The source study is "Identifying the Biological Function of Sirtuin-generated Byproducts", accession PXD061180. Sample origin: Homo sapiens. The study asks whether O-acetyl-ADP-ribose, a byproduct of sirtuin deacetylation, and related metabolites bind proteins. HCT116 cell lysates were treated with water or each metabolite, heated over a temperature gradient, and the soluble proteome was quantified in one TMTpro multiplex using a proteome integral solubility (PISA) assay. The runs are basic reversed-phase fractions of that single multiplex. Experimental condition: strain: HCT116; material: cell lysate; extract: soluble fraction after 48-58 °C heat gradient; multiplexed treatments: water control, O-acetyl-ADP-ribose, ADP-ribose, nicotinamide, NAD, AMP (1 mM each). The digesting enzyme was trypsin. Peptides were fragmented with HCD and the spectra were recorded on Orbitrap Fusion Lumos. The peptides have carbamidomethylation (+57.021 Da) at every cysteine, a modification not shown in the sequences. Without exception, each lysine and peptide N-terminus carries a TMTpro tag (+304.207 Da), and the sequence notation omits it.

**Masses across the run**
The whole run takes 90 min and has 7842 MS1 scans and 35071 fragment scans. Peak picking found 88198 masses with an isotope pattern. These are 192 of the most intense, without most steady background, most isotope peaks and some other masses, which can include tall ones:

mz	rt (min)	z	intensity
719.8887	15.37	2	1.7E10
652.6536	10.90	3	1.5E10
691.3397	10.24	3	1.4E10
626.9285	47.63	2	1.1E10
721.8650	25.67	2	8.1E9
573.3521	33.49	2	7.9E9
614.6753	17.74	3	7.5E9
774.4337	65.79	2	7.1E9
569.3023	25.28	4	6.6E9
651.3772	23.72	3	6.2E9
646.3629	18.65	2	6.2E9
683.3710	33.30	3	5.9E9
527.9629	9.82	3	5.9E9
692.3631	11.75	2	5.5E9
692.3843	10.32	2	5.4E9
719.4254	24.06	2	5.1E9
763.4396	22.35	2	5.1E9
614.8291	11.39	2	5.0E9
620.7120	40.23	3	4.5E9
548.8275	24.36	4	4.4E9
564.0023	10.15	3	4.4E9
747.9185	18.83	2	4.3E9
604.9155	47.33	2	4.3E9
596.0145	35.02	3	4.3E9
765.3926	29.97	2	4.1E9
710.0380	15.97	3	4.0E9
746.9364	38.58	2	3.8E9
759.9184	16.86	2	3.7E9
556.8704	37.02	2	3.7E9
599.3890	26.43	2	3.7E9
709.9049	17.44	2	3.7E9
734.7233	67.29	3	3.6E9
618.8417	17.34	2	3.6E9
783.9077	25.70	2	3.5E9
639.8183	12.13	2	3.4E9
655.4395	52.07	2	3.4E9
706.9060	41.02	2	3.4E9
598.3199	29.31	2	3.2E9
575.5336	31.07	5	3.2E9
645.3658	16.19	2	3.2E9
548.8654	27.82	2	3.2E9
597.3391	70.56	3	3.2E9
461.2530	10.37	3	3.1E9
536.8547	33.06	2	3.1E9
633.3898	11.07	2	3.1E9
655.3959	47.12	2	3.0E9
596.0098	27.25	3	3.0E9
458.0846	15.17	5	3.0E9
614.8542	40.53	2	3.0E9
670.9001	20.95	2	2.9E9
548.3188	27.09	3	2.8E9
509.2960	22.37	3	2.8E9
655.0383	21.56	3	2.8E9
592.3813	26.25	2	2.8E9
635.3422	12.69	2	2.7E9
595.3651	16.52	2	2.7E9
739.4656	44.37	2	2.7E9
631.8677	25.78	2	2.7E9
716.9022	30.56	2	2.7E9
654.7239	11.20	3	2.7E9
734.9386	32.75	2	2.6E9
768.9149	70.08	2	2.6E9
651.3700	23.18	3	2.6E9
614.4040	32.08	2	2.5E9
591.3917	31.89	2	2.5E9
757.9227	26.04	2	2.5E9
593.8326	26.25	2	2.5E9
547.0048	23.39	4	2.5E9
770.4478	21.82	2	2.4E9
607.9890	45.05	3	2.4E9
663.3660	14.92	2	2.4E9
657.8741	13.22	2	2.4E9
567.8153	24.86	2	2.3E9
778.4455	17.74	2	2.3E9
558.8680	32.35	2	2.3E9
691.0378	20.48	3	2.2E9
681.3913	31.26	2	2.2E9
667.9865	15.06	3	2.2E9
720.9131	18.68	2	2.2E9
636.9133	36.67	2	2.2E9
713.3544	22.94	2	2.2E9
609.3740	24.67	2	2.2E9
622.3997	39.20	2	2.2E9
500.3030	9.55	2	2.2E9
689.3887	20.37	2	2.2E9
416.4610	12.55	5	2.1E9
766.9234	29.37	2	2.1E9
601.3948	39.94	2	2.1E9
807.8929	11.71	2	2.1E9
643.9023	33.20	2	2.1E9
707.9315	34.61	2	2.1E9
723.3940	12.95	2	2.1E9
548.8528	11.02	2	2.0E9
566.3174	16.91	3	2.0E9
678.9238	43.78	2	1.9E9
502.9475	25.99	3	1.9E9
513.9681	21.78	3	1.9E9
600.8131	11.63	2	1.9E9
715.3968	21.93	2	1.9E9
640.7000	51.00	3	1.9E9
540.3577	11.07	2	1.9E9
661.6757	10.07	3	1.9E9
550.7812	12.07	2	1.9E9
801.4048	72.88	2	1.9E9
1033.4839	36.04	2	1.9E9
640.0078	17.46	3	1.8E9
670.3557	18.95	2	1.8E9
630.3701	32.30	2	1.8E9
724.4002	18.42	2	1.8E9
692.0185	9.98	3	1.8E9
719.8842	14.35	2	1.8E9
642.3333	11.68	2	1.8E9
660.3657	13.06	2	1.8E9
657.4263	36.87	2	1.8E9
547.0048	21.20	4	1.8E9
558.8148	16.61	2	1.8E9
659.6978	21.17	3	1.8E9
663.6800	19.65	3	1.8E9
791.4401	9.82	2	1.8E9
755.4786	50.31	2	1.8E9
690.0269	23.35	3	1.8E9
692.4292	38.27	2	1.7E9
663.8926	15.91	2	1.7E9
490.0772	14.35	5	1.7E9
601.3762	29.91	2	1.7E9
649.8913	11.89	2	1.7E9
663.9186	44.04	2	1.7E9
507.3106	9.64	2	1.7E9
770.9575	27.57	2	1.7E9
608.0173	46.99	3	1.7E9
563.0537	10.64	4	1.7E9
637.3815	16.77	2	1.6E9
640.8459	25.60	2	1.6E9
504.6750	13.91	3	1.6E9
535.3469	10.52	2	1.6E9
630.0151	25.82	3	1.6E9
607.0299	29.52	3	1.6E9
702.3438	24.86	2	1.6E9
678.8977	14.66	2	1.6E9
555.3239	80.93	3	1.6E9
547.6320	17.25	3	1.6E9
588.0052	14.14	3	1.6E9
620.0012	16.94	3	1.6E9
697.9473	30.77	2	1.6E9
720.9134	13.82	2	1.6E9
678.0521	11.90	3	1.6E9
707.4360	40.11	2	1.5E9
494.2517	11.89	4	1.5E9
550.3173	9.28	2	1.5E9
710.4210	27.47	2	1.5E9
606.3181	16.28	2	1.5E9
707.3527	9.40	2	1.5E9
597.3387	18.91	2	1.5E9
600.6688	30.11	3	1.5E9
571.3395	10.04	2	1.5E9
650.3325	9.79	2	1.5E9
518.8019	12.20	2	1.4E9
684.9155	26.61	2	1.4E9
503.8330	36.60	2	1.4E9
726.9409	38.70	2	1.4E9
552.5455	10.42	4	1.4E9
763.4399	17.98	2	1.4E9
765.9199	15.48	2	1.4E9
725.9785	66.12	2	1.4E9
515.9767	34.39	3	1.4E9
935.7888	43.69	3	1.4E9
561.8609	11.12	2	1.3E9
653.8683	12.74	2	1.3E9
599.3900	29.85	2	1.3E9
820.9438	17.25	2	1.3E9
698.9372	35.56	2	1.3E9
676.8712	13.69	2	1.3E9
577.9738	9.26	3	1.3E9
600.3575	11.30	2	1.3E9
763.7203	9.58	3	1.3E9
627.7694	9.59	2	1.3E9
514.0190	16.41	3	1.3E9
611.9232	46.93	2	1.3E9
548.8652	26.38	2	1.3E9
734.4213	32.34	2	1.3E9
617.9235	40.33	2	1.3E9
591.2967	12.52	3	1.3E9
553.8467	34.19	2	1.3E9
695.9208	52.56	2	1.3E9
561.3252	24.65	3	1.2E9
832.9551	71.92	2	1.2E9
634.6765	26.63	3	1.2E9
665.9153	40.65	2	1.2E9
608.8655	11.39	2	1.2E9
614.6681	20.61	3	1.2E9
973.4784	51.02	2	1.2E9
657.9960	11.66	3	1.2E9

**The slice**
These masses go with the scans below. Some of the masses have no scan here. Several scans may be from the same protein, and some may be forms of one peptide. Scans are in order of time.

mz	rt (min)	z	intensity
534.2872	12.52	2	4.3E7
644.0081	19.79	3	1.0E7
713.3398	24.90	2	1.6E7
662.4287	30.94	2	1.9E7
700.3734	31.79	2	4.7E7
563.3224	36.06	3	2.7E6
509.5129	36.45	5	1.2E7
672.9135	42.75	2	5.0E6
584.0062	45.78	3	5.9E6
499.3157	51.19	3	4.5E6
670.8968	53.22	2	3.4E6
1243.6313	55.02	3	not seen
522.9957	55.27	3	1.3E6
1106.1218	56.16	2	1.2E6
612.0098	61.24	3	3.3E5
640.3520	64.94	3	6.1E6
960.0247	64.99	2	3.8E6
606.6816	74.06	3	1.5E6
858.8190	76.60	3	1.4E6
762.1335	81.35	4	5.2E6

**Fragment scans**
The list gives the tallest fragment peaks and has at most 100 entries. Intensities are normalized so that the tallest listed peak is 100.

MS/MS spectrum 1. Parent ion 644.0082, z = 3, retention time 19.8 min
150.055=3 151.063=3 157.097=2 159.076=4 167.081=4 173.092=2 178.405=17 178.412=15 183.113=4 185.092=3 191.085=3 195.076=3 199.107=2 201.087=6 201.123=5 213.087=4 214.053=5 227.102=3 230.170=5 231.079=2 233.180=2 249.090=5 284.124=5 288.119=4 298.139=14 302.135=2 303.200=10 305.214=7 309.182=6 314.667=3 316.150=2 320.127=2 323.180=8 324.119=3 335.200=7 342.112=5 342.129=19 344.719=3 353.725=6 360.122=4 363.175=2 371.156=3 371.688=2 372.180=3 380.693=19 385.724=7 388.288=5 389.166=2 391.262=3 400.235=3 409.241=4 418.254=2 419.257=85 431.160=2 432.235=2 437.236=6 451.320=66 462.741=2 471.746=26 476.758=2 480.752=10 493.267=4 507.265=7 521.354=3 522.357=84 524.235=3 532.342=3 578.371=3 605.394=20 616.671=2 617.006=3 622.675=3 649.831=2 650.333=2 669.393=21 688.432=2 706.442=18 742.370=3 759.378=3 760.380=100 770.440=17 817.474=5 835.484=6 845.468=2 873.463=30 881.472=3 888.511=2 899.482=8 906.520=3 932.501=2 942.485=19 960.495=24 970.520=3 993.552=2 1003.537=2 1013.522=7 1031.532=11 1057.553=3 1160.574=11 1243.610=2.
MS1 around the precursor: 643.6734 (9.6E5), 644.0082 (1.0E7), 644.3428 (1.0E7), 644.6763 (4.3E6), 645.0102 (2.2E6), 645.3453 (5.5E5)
Best match: NPEDLSAETM[Oxidation]AK (prob. 0.99)
Source protein: Protein phosphatase methylesterase 1 (PPME1, Q9Y570)
Ions assigned:
- 451.320: y_1 +K
- 522.357: y_2 +A
- 669.393: y_3 +M[Oxidation]
- 335.200: y_3^2
- 770.440: y_4 +T
- 385.724: y_4^2
- 899.482: y_5 +E
- 970.520: y_6 +A
- 1057.553: y_7 +S
- 419.257: b_1 +N
- 760.380: b_4 +PED
- 873.463: b_5 +L
- 960.495: b_6 +S
- 1031.532: b_7 +A
- 1160.574: b_8 +E
- 605.394: y_3-CH4SO
- 303.200: y_3-CH4SO^2
- 706.442: y_4-CH4SO
- 353.725: y_4-CH4SO^2
- 835.484: y_5-CH4SO
- 881.472: y_5-H2O
- 906.520: y_6-CH4SO
- 476.758: y_6-H2O^2
- 993.552: y_7-CH4SO
- 742.370: b_4-H2O
- 942.485: b_6-H2O
- 1013.522: b_7-H2O
- 1243.610: b_9-H2O
- 391.262: a_1
- 845.468: a_5
- 932.501: a_6
- 1003.537: a_7
- 622.675: parent-CH4SO^3
- 159.076: internal-SA
- 173.092: internal-AE-CO
- 183.113: internal-LS-H2O
- 199.107: internal-PE-CO
- 201.087: internal-AE
- 201.123: internal-LS
- 227.102: internal-PE
- 231.079: internal-TM[Oxidation]-H2O
- 249.090: internal-TM[Oxidation]
- 284.124: internal-AET-H2O
- 288.119: internal-SAE
- 298.139: internal-DLS-H2O
- 302.135: internal-AET
- 316.150: internal-DLS
- 320.127: internal-TM[Oxidation]A
- 324.119: internal-PED-H2O
- 342.129: internal-PED
- 389.166: internal-SAET
- 305.214: cleaved tag

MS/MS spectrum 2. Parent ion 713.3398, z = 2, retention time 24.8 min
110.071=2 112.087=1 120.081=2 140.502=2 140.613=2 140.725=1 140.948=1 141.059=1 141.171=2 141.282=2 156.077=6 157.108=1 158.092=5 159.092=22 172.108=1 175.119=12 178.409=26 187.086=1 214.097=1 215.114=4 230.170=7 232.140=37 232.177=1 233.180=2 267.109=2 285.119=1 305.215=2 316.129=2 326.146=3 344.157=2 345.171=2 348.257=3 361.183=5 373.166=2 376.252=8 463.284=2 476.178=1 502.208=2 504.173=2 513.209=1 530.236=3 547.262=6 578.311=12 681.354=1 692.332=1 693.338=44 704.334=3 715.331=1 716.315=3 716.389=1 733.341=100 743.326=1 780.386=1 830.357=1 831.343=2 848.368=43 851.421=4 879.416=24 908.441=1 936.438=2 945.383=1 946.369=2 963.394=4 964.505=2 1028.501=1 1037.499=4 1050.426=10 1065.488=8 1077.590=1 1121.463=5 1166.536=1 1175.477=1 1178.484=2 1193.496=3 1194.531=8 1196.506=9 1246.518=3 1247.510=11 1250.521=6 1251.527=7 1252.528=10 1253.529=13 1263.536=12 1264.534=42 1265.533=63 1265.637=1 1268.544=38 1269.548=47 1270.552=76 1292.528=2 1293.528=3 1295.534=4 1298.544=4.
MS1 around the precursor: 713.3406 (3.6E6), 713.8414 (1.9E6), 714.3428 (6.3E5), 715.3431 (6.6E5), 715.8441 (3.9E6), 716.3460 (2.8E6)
Best match: ASDDWWEGR (prob. 0.99)
Source protein: SLIT-ROBO Rho GTPase-activating protein 2 (SRGAP2, O75044)
Ions assigned:
- 175.119: y_1 +R
- 232.140: y_2 +G
- 361.183: y_3 +E
- 547.262: y_4 +W
- 733.341: y_5 +W
- 848.368: y_6 +D
- 963.394: y_7 +D
- 1050.426: y_8 +S
- 376.252: b_1 +A
- 463.284: b_2 +S
- 578.311: b_3 +D
- 693.338: b_4 +D
- 879.416: b_5 +W
- 1065.488: b_6 +W
- 1194.531: b_7 +E
- 157.108: y_1-H2O
- 158.092: y_1-NH3
- 215.114: y_2-NH3
- 344.157: y_3-NH3
- 530.236: y_4-NH3
- 715.331: y_5-H2O
- 716.315: y_5-NH3
- 830.357: y_6-H2O
- 831.343: y_6-NH3
- 945.383: y_7-H2O
- 946.369: y_7-NH3
- 348.257: a_1
- 851.421: a_5
- 1037.499: a_6
- 1166.536: a_7
- 704.334: parent-H2O^2
- 316.129: internal-WE
- 345.171: internal-WW-CO
- 373.166: internal-WW
- 502.208: internal-WWE
- 504.173: internal-SDDW
- 112.087: immonium R-NH3
- 159.092: immonium W
- 305.215: cleaved tag

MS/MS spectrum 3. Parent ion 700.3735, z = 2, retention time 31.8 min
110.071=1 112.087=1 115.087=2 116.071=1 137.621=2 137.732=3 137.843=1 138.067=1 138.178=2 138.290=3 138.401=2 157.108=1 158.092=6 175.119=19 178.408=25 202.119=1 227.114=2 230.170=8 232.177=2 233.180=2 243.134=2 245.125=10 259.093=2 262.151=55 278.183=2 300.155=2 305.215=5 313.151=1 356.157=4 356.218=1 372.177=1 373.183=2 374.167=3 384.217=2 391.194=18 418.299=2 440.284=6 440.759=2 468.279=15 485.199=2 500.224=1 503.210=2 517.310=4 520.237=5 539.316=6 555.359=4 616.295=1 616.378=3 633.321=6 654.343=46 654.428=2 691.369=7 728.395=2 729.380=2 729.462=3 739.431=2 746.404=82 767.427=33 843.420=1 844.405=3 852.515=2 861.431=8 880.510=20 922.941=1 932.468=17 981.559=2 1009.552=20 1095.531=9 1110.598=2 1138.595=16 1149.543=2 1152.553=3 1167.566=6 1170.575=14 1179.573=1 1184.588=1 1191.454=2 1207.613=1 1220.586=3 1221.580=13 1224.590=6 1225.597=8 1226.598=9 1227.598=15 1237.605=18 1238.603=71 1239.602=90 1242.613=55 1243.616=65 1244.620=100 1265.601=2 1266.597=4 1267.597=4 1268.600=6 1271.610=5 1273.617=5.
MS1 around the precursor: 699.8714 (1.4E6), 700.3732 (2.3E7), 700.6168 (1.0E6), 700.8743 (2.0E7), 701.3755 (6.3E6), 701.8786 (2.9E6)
Best match: YADLLEESR (prob. 0.99)
Source protein: Gamma-taxilin (TXLNG, Q9NUQ3)
Ions assigned:
- 175.119: y_1 +R
- 262.151: y_2 +S
- 391.194: y_3 +E
- 520.237: y_4 +E
- 633.321: y_5 +L
- 746.404: y_6 +L
- 861.431: y_7 +D
- 932.468: y_8 +A
- 468.279: b_1 +Y
- 539.316: b_2 +A
- 654.343: b_3 +D
- 767.427: b_4 +L
- 880.510: b_5 +L
- 1009.552: b_6 +E
- 1138.595: b_7 +E
- 157.108: y_1-H2O
- 158.092: y_1-NH3
- 245.125: y_2-NH3
- 373.183: y_3-H2O
- 374.167: y_3-NH3
- 503.210: y_4-NH3
- 616.295: y_5-NH3
- 728.395: y_6-H2O
- 729.380: y_6-NH3
- 843.420: y_7-H2O
- 844.405: y_7-NH3
- 1207.613: b_8-H2O
- 440.284: a_1
- 739.431: a_4
- 852.515: a_5
- 981.559: a_6
- 1110.598: a_7
- 691.369: parent-H2O^2
- 300.155: internal-ADL
- 356.218: internal-LLE
- 372.177: internal-LEE
- 112.087: immonium R-NH3
- 305.215: cleaved tag

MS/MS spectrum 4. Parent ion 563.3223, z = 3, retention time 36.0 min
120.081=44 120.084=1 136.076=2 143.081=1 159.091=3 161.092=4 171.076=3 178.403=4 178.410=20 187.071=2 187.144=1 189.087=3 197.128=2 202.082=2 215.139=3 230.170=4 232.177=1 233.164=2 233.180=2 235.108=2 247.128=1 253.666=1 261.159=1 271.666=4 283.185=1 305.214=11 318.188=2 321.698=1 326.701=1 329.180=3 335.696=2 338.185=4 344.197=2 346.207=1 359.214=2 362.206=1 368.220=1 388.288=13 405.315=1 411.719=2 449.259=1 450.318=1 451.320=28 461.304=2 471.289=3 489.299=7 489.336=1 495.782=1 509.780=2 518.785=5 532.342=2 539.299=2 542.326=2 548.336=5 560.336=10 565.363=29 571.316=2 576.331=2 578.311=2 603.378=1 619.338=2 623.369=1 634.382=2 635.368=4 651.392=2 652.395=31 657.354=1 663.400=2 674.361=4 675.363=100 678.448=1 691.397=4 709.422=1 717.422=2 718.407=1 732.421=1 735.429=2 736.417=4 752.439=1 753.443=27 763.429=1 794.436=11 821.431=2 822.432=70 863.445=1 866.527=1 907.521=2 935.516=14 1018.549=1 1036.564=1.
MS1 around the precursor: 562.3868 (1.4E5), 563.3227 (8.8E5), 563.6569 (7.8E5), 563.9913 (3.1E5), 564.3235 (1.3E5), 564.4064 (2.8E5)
Best match: PSADFLTSNK (prob. 0.99)
Source protein: Dedicator of cytokinesis protein 9 (DOCK9, Q9BZ29)
Ions assigned:
- 451.320: y_1 +K
- 565.363: y_2 +N
- 283.185: y_2^2
- 652.395: y_3 +S
- 326.701: y_3^2
- 753.443: y_4 +T
- 866.527: y_5 +L
- 489.299: b_2 +PS
- 560.336: b_3 +A
- 675.363: b_4 +D
- 822.432: b_5 +F
- 935.516: b_6 +L
- 1036.564: b_7 +T
- 548.336: y_2-NH3
- 634.382: y_3-H2O
- 635.368: y_3-NH3
- 318.188: y_3-NH3^2
- 735.429: y_4-H2O
- 736.417: y_4-NH3
- 368.220: y_4-H2O^2
- 471.289: b_2-H2O
- 542.326: b_3-H2O
- 657.354: b_4-H2O
- 1018.549: b_7-H2O
- 461.304: a_2
- 532.342: a_3
- 794.436: a_5
- 907.521: a_6
- 161.092: internal-TS-CO
- 171.076: internal-TS-H2O
- 187.071: internal-AD
- 187.144: internal-LT-CO
- 189.087: internal-TS
- 197.128: internal-LT-H2O
- 202.082: internal-SN
- 215.139: internal-LT
- 233.164: internal-FL-CO
- 261.159: internal-FL
- 344.197: internal-FLT-H2O
- 362.206: internal-FLT
- 120.081: immonium F
- 305.214: cleaved tag

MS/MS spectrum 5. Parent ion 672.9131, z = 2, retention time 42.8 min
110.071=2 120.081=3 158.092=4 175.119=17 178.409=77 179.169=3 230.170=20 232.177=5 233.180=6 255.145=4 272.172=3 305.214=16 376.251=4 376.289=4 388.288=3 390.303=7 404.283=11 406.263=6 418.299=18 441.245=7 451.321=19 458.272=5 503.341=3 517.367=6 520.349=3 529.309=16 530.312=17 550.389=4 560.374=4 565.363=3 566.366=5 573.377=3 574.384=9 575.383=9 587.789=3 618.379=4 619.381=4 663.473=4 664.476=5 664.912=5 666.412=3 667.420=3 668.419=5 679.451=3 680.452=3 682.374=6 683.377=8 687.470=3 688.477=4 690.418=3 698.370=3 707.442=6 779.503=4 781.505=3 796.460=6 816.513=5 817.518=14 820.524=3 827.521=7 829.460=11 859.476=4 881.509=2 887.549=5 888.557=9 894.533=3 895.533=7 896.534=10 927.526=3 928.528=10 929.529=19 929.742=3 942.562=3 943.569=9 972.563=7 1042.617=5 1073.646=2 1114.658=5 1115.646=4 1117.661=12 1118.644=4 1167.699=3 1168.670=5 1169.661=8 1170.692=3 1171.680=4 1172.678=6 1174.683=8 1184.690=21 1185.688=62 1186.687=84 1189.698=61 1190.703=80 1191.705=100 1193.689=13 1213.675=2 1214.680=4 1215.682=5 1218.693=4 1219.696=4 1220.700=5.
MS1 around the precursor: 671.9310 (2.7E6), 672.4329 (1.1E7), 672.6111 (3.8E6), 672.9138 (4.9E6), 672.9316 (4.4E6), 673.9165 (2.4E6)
Best match: LVGLEAPSVR (prob. 0.90)
Source protein: Retinol dehydrogenase 13 (RDH13, Q8NBN7)
Ions assigned:
- 175.119: y_1 +R
- 458.272: y_4 +PSV
- 529.309: y_5 +A
- 927.526: y_9
- 418.299: b_1 +L
- 517.367: b_2 +V
- 574.384: b_3 +G
- 687.470: b_4 +L
- 816.513: b_5 +E
- 887.549: b_6 +A
- 158.092: y_1-NH3
- 441.245: y_4-NH3
- 390.303: a_1
- 305.214: cleaved tag

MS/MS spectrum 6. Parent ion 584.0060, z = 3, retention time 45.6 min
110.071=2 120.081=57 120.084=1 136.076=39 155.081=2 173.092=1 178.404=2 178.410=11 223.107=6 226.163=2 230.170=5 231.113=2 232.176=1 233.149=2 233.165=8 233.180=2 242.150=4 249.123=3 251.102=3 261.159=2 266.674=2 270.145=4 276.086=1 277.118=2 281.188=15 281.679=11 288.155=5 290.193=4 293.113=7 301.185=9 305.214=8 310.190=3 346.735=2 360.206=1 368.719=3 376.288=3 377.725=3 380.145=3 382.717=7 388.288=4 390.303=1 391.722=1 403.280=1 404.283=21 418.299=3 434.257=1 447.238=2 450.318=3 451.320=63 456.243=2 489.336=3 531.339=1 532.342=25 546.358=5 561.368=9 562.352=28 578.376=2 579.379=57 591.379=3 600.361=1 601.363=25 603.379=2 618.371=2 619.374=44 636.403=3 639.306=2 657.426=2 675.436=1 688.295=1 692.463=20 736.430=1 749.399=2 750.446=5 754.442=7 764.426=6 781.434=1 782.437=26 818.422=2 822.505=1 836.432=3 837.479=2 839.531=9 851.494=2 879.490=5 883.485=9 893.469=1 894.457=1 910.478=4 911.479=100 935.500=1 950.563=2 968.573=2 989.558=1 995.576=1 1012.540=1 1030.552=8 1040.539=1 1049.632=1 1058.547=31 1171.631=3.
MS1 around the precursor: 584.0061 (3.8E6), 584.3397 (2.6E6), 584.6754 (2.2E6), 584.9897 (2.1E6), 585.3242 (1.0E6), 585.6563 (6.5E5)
Best match: VQSYEFLQK (prob. 0.99)
Source protein: DNA-directed RNA polymerase III subunit RPC5 (POLR3E, Q9NVU0)
Ions assigned:
- 451.320: y_1 +K
- 226.163: y_1^2
- 579.379: y_2 +Q
- 290.193: y_2^2
- 692.463: y_3 +L
- 346.735: y_3^2
- 839.531: y_4 +F
- 968.573: y_5 +E
- 404.283: b_1 +V
- 532.342: b_2 +Q
- 619.374: b_3 +S
- 782.437: b_4 +Y
- 911.479: b_5 +E
- 1058.547: b_6 +F
- 1171.631: b_7 +L
- 561.368: y_2-H2O
- 562.352: y_2-NH3
- 281.679: y_2-NH3^2
- 675.436: y_3-NH3
- 822.505: y_4-NH3
- 950.563: y_5-H2O
- 601.363: b_3-H2O
- 764.426: b_4-H2O
- 893.469: b_5-H2O
- 894.457: b_5-NH3
- 1040.539: b_6-H2O
- 376.288: a_1
- 591.379: a_3
- 754.442: a_4
- 883.485: a_5
- 1030.552: a_6
- 223.107: internal-SY-CO
- 233.165: internal-FL-CO
- 242.150: internal-LQ
- 249.123: internal-EF-CO
- 251.102: internal-SY
- 261.159: internal-FL
- 277.118: internal-EF
- 293.113: internal-YE
- 380.145: internal-SYE
- 120.081: immonium F
- 136.076: immonium Y
- 305.214: cleaved tag

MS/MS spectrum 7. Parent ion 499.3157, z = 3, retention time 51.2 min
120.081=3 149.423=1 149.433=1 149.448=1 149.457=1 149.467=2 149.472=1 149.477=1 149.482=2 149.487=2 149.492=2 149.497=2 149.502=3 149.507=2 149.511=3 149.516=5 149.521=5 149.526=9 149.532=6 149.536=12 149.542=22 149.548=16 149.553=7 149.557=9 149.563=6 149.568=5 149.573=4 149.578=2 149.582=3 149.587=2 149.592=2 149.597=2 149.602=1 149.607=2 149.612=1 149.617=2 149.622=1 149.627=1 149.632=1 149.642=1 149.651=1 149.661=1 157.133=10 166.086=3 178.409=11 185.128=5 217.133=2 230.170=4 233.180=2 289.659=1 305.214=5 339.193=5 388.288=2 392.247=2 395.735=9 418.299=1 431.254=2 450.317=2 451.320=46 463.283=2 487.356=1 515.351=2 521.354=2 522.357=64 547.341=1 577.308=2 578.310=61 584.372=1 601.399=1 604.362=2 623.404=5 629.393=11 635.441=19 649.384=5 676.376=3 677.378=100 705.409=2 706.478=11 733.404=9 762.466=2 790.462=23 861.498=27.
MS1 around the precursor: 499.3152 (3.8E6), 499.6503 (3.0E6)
Best match: SADVLALAK (prob. 0.99)
Source protein: Cytochrome b-c1 complex subunit Rieske, mitochondrial (UQCRFS1, P47985) (or a close relative)
Ions assigned:
- 451.320: y_1 +K
- 522.357: y_2 +A
- 635.441: y_3 +L
- 706.478: y_4 +A
- 392.247: b_1 +S
- 463.283: b_2 +A
- 578.310: b_3 +D
- 677.378: b_4 +V
- 790.462: b_5 +L
- 861.498: b_6 +A
- 649.384: a_4
- 762.466: a_5
- 157.133: internal-LA-CO
- 185.128: internal-LA
- 305.214: cleaved tag

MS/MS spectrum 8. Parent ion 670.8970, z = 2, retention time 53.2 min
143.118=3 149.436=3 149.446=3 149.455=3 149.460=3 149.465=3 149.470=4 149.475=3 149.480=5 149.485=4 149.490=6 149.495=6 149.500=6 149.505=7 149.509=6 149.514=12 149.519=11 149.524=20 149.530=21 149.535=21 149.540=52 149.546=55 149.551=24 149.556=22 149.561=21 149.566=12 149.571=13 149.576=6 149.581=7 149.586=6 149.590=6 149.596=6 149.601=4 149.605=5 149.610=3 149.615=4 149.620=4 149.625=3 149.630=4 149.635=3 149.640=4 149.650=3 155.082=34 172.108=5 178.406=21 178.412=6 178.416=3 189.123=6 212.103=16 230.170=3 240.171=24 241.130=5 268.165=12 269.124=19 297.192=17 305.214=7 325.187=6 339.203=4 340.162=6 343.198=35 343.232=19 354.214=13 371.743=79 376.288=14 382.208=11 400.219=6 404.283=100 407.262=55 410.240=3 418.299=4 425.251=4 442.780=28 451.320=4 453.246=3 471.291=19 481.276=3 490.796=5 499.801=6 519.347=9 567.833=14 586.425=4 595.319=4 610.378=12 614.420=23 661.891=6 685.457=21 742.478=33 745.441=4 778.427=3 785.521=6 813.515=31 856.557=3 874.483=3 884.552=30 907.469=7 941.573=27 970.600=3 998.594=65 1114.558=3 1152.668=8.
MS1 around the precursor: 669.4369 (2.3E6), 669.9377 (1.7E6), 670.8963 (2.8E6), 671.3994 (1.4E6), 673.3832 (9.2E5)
Best match: VPLAGAAGGPGIG (prob. 0.99)
Source protein: Small nuclear ribonucleoprotein-associated proteins B and B' (SNRPB, P14678)
Ions assigned:
- 189.123: y_2 +IG
- 343.198: y_4 +PG
- 400.219: y_5 +G
- 404.283: b_1 +V
- 614.420: b_3 +PL
- 685.457: b_4 +A
- 742.478: b_5 +G
- 813.515: b_6 +A
- 884.552: b_7 +A
- 941.573: b_8 +G
- 998.594: b_9 +G
- 1152.668: b_11 +PG
- 325.187: y_4-H2O
- 376.288: a_1
- 586.425: a_3
- 785.521: a_6
- 856.557: a_7
- 970.600: a_9
- 661.891: parent-H2O^2
- 212.103: internal-GGP
- 268.165: internal-PGI
- 269.124: internal-GGPG
- 339.203: internal-PLAG
- 410.240: internal-PLAGA
- 481.276: internal-PLAGAA
- 305.214: cleaved tag

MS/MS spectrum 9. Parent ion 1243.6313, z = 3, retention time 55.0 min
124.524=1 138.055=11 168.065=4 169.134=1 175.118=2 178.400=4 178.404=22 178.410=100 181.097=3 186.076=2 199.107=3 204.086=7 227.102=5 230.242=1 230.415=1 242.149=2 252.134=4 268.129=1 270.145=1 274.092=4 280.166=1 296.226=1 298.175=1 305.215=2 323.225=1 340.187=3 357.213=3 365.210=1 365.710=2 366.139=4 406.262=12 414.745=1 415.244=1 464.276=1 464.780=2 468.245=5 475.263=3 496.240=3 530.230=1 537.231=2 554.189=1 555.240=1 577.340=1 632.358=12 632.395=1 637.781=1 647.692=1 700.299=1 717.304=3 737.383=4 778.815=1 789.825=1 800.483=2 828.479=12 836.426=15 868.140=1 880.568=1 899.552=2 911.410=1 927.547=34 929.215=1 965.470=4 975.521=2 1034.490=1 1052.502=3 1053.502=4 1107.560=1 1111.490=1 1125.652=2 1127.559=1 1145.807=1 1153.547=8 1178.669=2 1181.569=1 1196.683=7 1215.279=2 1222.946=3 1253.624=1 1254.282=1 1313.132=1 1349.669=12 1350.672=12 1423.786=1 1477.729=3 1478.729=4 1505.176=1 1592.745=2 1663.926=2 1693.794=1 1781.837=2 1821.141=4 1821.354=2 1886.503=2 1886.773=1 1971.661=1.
Best match: TPEPVVPTAPELQPSTSTDQPVTSEPTYQATR (prob. 0.99)
Source protein: Mediator of DNA damage checkpoint protein 1 (MDC1, Q14676)
Ions assigned:
- 175.118: y_1 +R
- 475.263: y_4 +QAT
- 836.426: y_7 +PTY
- 965.470: y_8 +E
- 1052.502: y_9 +S
- 1153.547: y_10 +T
- 1349.669: y_12 +PV
- 1477.729: y_13 +Q
- 1592.745: y_14 +D
- 1693.794: y_15 +T
- 406.262: b_1 +T
- 632.358: b_3 +PE
- 828.479: b_5 +PV
- 927.547: b_6 +V
- 1125.652: b_8 +PT
- 1196.683: b_9 +A
- 1663.926: b_13
- 1034.490: y_9-H2O
- 1178.669: b_9-H2O
- 800.483: a_5
- 899.552: a_6
- 252.134: internal-PTA-H2O
- 270.145: internal-PTA
- 280.166: internal-VPT-H2O
- 298.175: internal-VPT
- 340.187: internal-PEL
- 468.245: internal-PELQ
- 496.240: internal-PTAPE
- 305.215: cleaved tag
- 1053.502: y_9 iso1
- 1350.672: y_12 iso1
- 1478.729: y_13 iso1

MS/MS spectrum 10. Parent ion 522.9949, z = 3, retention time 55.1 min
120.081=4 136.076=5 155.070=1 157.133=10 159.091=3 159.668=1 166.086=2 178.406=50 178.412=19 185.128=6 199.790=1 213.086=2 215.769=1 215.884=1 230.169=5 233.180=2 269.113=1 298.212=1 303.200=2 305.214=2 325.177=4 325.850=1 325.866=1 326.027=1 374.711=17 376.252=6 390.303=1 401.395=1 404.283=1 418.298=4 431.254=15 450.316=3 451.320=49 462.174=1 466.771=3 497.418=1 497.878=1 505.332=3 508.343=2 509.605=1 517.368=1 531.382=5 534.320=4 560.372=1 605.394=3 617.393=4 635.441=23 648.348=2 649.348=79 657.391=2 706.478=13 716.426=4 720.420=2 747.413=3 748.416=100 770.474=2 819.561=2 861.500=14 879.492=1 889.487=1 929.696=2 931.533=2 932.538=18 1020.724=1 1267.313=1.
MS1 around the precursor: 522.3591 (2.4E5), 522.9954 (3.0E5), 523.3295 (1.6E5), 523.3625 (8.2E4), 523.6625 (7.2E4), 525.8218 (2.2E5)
Relative to scan 7, the neutral mass is about 71.04 Da heavier. Shared peaks include that scan's y_1, y_3 and y_4. Moved by the same mass: scan 7's b_2 to 534.320 (b_3 here), b_3 to 649.348 (b_4 here), b_4 to 748.416 (b_5 here), b_5 to 861.500 (b_6 here), b_6 to 932.538 (b_7 here).
Best match: ASADVLALAK (prob. 0.99)
Source protein: Cytochrome b-c1 complex subunit Rieske, mitochondrial (UQCRFS1, P47985) (or a close relative)
Ions assigned:
- 451.320: y_1 +K
- 635.441: y_3 +LA
- 706.478: y_4 +A
- 819.561: y_5 +L
- 376.252: b_1 +A
- 534.320: b_3 +SA
- 649.348: b_4 +D
- 748.416: b_5 +V
- 861.500: b_6 +L
- 932.538: b_7 +A
- 505.332: y_2-NH3
- 720.420: a_5
- 157.133: internal-LA-CO
- 185.128: internal-LA
- 298.212: internal-LAL
- 305.214: cleaved tag

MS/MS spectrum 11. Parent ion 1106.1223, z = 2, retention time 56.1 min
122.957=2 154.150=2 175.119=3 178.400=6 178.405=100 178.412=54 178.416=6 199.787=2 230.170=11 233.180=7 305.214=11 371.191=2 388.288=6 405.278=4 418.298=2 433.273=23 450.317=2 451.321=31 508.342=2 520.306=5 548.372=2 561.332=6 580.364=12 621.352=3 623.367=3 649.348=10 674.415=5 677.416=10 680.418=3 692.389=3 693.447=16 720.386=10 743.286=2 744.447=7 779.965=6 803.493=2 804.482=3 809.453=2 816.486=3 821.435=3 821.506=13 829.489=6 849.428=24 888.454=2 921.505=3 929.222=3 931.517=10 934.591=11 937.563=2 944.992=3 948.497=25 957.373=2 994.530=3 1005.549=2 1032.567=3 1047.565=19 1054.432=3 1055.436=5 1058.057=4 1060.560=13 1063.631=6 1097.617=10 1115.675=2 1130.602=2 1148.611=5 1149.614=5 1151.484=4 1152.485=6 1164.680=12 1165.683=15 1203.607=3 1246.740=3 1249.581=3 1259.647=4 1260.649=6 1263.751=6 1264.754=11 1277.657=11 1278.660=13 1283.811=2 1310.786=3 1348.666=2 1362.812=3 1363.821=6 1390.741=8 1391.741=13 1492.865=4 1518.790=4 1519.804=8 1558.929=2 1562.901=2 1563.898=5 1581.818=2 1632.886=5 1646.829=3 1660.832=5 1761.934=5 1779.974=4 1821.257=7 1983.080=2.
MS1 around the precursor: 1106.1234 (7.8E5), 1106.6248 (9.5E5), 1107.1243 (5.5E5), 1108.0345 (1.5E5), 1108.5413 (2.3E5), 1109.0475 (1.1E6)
Best match: QSEAEVVTEIQLEK (prob. 0.99)
Source protein: Mediator of DNA damage checkpoint protein 1 (MDC1, Q14676)
Ions assigned:
- 451.321: y_1 +K
- 580.364: y_2 +E
- 693.447: y_3 +L
- 821.506: y_4 +Q
- 934.591: y_5 +I
- 1063.631: y_6 +E
- 1164.680: y_7 +T
- 1263.751: y_8 +V
- 1362.812: y_9 +V
- 1562.901: y_11 +AE
- 433.273: b_1 +Q
- 520.306: b_2 +S
- 649.348: b_3 +E
- 720.386: b_4 +A
- 849.428: b_5 +E
- 948.497: b_6 +V
- 1047.565: b_7 +V
- 1148.611: b_8 +T
- 1277.657: b_9 +E
- 1390.741: b_10 +I
- 1518.790: b_11 +Q
- 803.493: y_4-H2O
- 804.482: y_4-NH3
- 623.367: y_8-H2O^2
- 1761.934: y_13-NH3
- 1130.602: b_8-H2O
- 1259.647: b_9-H2O
- 405.278: a_1
- 621.352: a_3
- 692.389: a_4
- 821.435: a_5
- 1097.617: parent-NH3^2
- 371.191: internal-EIQ
- 305.214: cleaved tag
- 1149.614: b_8 iso1
- 1165.683: y_7 iso1
- 1278.660: b_9 iso1
- 1391.741: b_10 iso1

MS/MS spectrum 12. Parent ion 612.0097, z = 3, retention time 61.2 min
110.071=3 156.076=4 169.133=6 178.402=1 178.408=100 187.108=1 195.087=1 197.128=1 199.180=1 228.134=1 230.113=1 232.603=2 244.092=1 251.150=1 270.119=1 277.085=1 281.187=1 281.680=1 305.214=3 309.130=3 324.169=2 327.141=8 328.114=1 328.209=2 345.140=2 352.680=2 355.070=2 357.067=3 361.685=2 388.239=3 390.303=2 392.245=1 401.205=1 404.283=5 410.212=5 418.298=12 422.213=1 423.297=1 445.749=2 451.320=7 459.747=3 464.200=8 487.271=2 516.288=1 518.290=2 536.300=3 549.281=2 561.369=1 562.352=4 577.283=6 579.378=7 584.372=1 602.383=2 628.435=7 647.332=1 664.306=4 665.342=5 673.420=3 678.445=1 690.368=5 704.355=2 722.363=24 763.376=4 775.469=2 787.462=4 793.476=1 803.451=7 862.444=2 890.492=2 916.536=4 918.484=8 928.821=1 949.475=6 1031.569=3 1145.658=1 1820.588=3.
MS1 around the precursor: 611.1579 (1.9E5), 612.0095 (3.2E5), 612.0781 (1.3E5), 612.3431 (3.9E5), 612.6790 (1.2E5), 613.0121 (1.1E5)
Best match: SGSEGPVLLLLHGGGH (prob. 0.99)
Source protein: Protein phosphatase methylesterase 1 (PPME1, Q9Y570)
Ions assigned:
- 156.076: y_1 +H
- 270.119: y_3 +GG
- 327.141: y_4 +G
- 464.200: y_5 +H
- 232.603: y_5^2
- 577.283: y_6 +L
- 690.368: y_7 +L
- 803.451: y_8 +L
- 916.536: y_9 +L
- 392.245: b_1 +S
- 536.300: b_3 +GS
- 665.342: b_4 +E
- 722.363: b_5 +G
- 918.484: b_7 +PV
- 1031.569: b_8 +L
- 195.087: y_2-H2O
- 309.130: y_4-H2O
- 518.290: b_3-H2O
- 647.332: b_4-H2O
- 704.355: b_5-H2O
- 890.492: a_7
- 423.297: internal-PVLL
- 110.071: immonium H
- 305.214: cleaved tag

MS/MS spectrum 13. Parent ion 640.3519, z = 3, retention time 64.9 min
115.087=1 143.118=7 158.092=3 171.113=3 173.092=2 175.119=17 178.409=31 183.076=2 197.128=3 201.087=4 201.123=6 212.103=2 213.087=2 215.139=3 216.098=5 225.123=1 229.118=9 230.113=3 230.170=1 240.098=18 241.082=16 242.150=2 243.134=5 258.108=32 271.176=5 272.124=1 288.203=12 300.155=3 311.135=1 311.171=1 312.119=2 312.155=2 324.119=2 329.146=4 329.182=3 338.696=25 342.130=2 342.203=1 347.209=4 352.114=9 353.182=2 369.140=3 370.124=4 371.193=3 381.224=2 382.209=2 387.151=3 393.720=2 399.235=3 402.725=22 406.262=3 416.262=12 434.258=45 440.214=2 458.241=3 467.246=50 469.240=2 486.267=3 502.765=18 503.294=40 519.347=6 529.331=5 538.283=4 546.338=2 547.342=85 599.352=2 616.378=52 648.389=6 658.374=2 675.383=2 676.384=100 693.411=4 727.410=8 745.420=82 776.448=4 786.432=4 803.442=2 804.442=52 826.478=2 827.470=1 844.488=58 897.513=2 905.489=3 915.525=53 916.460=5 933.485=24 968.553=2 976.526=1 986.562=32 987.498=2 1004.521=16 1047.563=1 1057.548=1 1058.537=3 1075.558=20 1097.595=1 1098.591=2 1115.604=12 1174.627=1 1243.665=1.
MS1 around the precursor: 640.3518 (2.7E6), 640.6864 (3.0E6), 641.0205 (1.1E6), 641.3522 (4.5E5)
Best match: EIEQEAAVELSQLR (prob. 0.99)
Source protein: Cytochrome b-c1 complex subunit Rieske, mitochondrial (UQCRFS1, P47985)
Ions assigned:
- 175.119: y_1 +R
- 288.203: y_2 +L
- 416.262: y_3 +Q
- 503.294: y_4 +S
- 616.378: y_5 +L
- 745.420: y_6 +E
- 844.488: y_7 +V
- 915.525: y_8 +A
- 986.562: y_9 +A
- 1115.604: y_10 +E
- 1243.665: y_11 +Q
- 458.241: y_12^3 +E
- 434.258: b_1 +E
- 547.342: b_2 +I
- 676.384: b_3 +E
- 804.442: b_4 +Q
- 933.485: b_5 +E
- 1004.521: b_6 +A
- 1075.558: b_7 +A
- 1174.627: b_8 +V
- 158.092: y_1-NH3
- 271.176: y_2-NH3
- 399.235: y_3-NH3
- 486.267: y_4-NH3
- 599.352: y_5-NH3
- 727.410: y_6-H2O
- 826.478: y_7-H2O
- 897.513: y_8-H2O
- 968.553: y_9-H2O
- 1097.595: y_10-H2O
- 529.331: b_2-H2O
- 658.374: b_3-H2O
- 786.432: b_4-H2O
- 916.460: b_5-NH3
- 987.498: b_6-NH3
- 1057.548: b_7-H2O
- 1058.537: b_7-NH3
- 406.262: a_1
- 519.347: a_2
- 648.389: a_3
- 776.448: a_4
- 905.489: a_5
- 976.526: a_6
- 1047.563: a_7
- 143.118: internal-AV-CO
- 171.113: internal-AV
- 173.092: internal-EA-CO
- 183.076: internal-EA-H2O
- 201.087: internal-EA
- 201.123: internal-LS
- 215.139: internal-IE-CO
- 216.098: internal-SQ
- 225.123: internal-IE-H2O
- 229.118: internal-VE
- 230.113: internal-EQ-CO
- 240.098: internal-EQ-H2O
- 242.150: internal-QL
- 243.134: internal-IE
- 258.108: internal-EQ
- 272.124: internal-EAA
- 300.155: internal-AVE
- 311.135: internal-QEA-H2O
- 311.171: internal-LSQ-H2O
- 329.146: internal-QEA
- 329.182: internal-LSQ
- 342.203: internal-VEL
- 353.182: internal-IEQ-H2O
- 369.140: internal-EQE-H2O
- 371.193: internal-IEQ
- 387.151: internal-EQE
- 1098.591: y_10-H2O iso1

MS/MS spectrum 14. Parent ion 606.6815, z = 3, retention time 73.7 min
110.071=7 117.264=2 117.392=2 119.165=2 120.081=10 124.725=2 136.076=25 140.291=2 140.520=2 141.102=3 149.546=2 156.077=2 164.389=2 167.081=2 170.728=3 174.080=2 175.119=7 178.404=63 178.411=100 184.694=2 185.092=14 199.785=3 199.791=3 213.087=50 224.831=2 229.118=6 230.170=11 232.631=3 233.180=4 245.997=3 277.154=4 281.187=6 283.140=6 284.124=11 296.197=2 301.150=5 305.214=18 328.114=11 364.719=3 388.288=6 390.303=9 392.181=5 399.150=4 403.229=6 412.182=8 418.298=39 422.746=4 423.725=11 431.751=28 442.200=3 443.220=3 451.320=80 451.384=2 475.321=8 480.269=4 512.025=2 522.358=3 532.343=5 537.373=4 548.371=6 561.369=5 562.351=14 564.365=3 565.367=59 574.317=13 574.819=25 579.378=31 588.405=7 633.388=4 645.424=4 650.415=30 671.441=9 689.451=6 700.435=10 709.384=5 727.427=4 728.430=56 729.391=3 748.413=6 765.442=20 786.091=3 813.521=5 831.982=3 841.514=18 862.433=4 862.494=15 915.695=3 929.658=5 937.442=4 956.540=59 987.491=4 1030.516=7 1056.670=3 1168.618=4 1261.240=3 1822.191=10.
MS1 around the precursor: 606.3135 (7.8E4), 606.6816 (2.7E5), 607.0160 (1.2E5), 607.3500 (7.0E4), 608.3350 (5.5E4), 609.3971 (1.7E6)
Best match: LFYLDPDAQK (prob. 0.99)
Source protein: Dedicator of cytokinesis protein 9 (DOCK9, Q9BZ29)
Ions assigned:
- 451.320: y_1 +K
- 579.378: y_2 +Q
- 650.415: y_3 +A
- 765.442: y_4 +D
- 862.494: y_5 +P
- 431.751: y_5^2
- 418.298: b_1 +L
- 565.367: b_2 +F
- 728.430: b_3 +Y
- 841.514: b_4 +L
- 956.540: b_5 +D
- 1168.618: b_7 +PD
- 561.369: y_2-H2O
- 562.351: y_2-NH3
- 633.388: y_3-NH3
- 748.413: y_4-NH3
- 422.746: y_5-H2O^2
- 390.303: a_1
- 537.373: a_2
- 700.435: a_3
- 813.521: a_4
- 185.092: internal-DP-CO
- 213.087: internal-DP
- 229.118: internal-LD
- 277.154: internal-YL
- 284.124: internal-PDA
- 328.114: internal-DPD
- 392.181: internal-YLD
- 399.150: internal-DPDA
- 412.182: internal-PDAQ
- 120.081: immonium F
- 136.076: immonium Y
- 305.214: cleaved tag

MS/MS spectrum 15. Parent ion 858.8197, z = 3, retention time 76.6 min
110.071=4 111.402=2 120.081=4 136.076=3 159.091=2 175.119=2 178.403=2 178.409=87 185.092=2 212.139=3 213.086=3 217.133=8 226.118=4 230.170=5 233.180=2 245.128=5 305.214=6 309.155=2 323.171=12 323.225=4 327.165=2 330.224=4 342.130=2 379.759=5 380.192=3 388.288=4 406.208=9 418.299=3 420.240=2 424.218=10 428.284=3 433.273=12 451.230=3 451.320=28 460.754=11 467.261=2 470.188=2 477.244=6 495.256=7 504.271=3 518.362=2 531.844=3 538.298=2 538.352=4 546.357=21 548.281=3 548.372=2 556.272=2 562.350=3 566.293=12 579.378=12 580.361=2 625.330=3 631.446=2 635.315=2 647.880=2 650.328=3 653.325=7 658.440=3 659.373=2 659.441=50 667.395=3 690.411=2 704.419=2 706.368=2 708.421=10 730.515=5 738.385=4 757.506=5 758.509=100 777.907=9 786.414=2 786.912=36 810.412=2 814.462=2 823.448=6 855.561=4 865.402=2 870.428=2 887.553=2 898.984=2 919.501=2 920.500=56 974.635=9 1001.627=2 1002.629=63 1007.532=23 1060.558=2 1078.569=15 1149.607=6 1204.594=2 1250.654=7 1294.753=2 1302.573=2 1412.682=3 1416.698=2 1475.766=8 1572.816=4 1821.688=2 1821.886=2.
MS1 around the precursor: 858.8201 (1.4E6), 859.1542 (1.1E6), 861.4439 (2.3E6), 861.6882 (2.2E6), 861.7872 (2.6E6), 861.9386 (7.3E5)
Best match: QILVPFPPQTAASPDEQK (prob. 0.99)
Source protein: DNA-directed RNA polymerase III subunit RPC5 (POLR3E, Q9NVU0)
Ions assigned:
- 451.320: y_1 +K
- 579.378: y_2 +Q
- 708.421: y_3 +E
- 823.448: y_4 +D
- 920.500: y_5 +P
- 460.754: y_5^2
- 1007.532: y_6 +S
- 504.271: y_6^2
- 1078.569: y_7 +A
- 1149.607: y_8 +A
- 1250.654: y_9 +T
- 1475.766: y_11 +PQ
- 738.385: y_11^2
- 1572.816: y_12 +P
- 786.912: y_12^2
- 433.273: b_1 +Q
- 546.357: b_2 +I
- 659.441: b_3 +L
- 758.509: b_4 +V
- 855.561: b_5 +P
- 1002.629: b_6 +F
- 562.350: y_2-NH3
- 690.411: y_3-H2O
- 1060.558: y_7-H2O
- 777.907: y_12-H2O^2
- 518.362: a_2
- 631.446: a_3
- 730.515: a_4
- 974.635: a_6
- 185.092: internal-SP
- 213.086: internal-PD
- 217.133: internal-PF-CO
- 226.118: internal-PQ
- 245.128: internal-PF
- 309.155: internal-PQT-H2O
- 323.171: internal-PPQ
- 327.165: internal-PQT
- 342.130: internal-PDE
- 424.218: internal-PPQT
- 470.188: internal-PDEQ
- 495.256: internal-PPQTA
- 556.272: internal-PQTAAS
- 566.293: internal-PPQTAA
- 120.081: immonium F
- 305.214: cleaved tag

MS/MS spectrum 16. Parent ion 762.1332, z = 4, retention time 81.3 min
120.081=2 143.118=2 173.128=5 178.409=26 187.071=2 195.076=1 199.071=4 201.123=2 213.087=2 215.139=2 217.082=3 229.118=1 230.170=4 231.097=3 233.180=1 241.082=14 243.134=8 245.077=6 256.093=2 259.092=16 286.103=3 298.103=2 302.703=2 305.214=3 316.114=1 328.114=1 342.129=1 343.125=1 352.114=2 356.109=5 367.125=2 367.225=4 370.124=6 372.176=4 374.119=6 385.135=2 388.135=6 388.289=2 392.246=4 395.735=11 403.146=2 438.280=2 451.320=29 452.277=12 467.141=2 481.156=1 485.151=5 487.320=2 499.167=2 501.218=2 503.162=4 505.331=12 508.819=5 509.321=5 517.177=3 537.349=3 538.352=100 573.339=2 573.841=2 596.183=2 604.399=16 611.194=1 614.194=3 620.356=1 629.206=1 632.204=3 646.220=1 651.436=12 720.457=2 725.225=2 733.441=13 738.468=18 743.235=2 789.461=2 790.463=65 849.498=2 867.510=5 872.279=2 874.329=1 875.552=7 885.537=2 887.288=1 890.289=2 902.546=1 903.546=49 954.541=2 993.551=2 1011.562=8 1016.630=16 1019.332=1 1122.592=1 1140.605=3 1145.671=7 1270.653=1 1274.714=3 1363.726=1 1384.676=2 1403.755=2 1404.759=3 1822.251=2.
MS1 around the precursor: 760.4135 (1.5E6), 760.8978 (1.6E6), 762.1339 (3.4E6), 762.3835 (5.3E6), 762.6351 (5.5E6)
Best match: SIVEGIIEEEEEDEEGSESISK (prob. 0.99)
Source protein: Protein phosphatase methylesterase 1 (PPME1, Q9Y570)
Ions assigned:
- 451.320: y_1 +K
- 538.352: y_2 +S
- 651.436: y_3 +I
- 738.468: y_4 +S
- 867.510: y_5 +E
- 954.541: y_6 +S
- 1011.562: y_7 +G
- 1140.605: y_8 +E
- 1384.676: y_10 +DE
- 392.246: b_1 +S
- 505.331: b_2 +I
- 604.399: b_3 +V
- 733.441: b_4 +E
- 790.463: b_5 +G
- 903.546: b_6 +I
- 1016.630: b_7 +I
- 1145.671: b_8 +E
- 1274.714: b_9 +E
- 1403.755: b_10 +E
- 720.457: y_4-H2O
- 849.498: y_5-H2O
- 993.551: y_7-H2O
- 1122.592: y_8-H2O
- 487.320: b_2-H2O
- 885.537: b_6-H2O
- 875.552: a_6
- 173.128: internal-SI-CO
- 187.071: internal-EG
- 199.071: internal-SE-H2O
- 201.123: internal-SI
- 215.139: internal-IE-CO
- 217.082: internal-SE
- 229.118: internal-VE
- 231.097: internal-EE-CO
- 241.082: internal-EE-H2O
- 243.134: internal-IE
- 245.077: internal-ED
- 259.092: internal-EE
- 298.103: internal-EEG-H2O
- 316.114: internal-EEG
- 356.109: internal-EED-H2O
- 370.124: internal-EEE-H2O
- 372.176: internal-IEE
- 374.119: internal-EED
- 388.135: internal-EEE
- 403.146: internal-EEGS
- 501.218: internal-IEEE
- 503.162: internal-EEED
- 517.177: internal-EEEE
- 305.214: cleaved tag
- 1404.759: b_10 iso1

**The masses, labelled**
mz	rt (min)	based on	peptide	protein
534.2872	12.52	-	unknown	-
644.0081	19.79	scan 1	NPEDLSAETM[Oxidation]AK	PPME1
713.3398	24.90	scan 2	ASDDWWEGR	SRGAP2
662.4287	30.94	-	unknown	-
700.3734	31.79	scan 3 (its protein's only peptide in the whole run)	YADLLEESR	TXLNG (rests on one peptide)
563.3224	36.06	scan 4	PSADFLTSNK	DOCK9
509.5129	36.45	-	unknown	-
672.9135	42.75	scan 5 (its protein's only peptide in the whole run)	LVGLEAPSVR	RDH13 (rests on one peptide)
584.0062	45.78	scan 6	VQSYEFLQK	POLR3E
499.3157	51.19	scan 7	SADVLALAK	UQCRFS1 (or a close relative)
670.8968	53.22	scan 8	VPLAGAAGGPGIG	SNRPB
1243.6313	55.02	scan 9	TPEPVVPTAPELQPSTSTDQPVTSEPTYQATR	MDC1
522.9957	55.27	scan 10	ASADVLALAK	UQCRFS1 (or a close relative)
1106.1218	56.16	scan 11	QSEAEVVTEIQLEK	MDC1
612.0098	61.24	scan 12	SGSEGPVLLLLHGGGH	PPME1
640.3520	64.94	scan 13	EIEQEAAVELSQLR	UQCRFS1
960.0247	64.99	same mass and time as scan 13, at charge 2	EIEQEAAVELSQLR	UQCRFS1
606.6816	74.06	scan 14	LFYLDPDAQK	DOCK9
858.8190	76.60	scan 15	QILVPFPPQTAASPDEQK	POLR3E
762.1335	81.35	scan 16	SIVEGIIEEEEEDEEGSESISK	PPME1

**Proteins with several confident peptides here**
- Scans 1, 12 and 16: 3 peptides of Protein phosphatase methylesterase 1 (PPME1, Q9Y570). These scans cover residues 72-87, 122-133 and 249-270 of its 386 residues.
- Scans 4 and 14: 2 peptides of Dedicator of cytokinesis protein 9 (DOCK9, Q9BZ29). These scans cover residues 338-347 and 946-955 of its 2069 residues.
- Scans 6 and 15: 2 peptides of DNA-directed RNA polymerase III subunit RPC5 (POLR3E, Q9NVU0). These scans cover residues 190-198 and 618-635 of its 708 residues.
- Scans 7, 10 and 13: 3 peptides of Cytochrome b-c1 complex subunit Rieske, mitochondrial (UQCRFS1, P47985). These scans cover residues 142-151 and 183-196 of its 274 residues. 2 of the peptides could also come from a close relative.
- Scans 9 and 11: 2 peptides of Mediator of DNA damage checkpoint protein 1 (MDC1, Q14676). These scans cover residues 247-260 and 1239-1270 of its 2089 residues.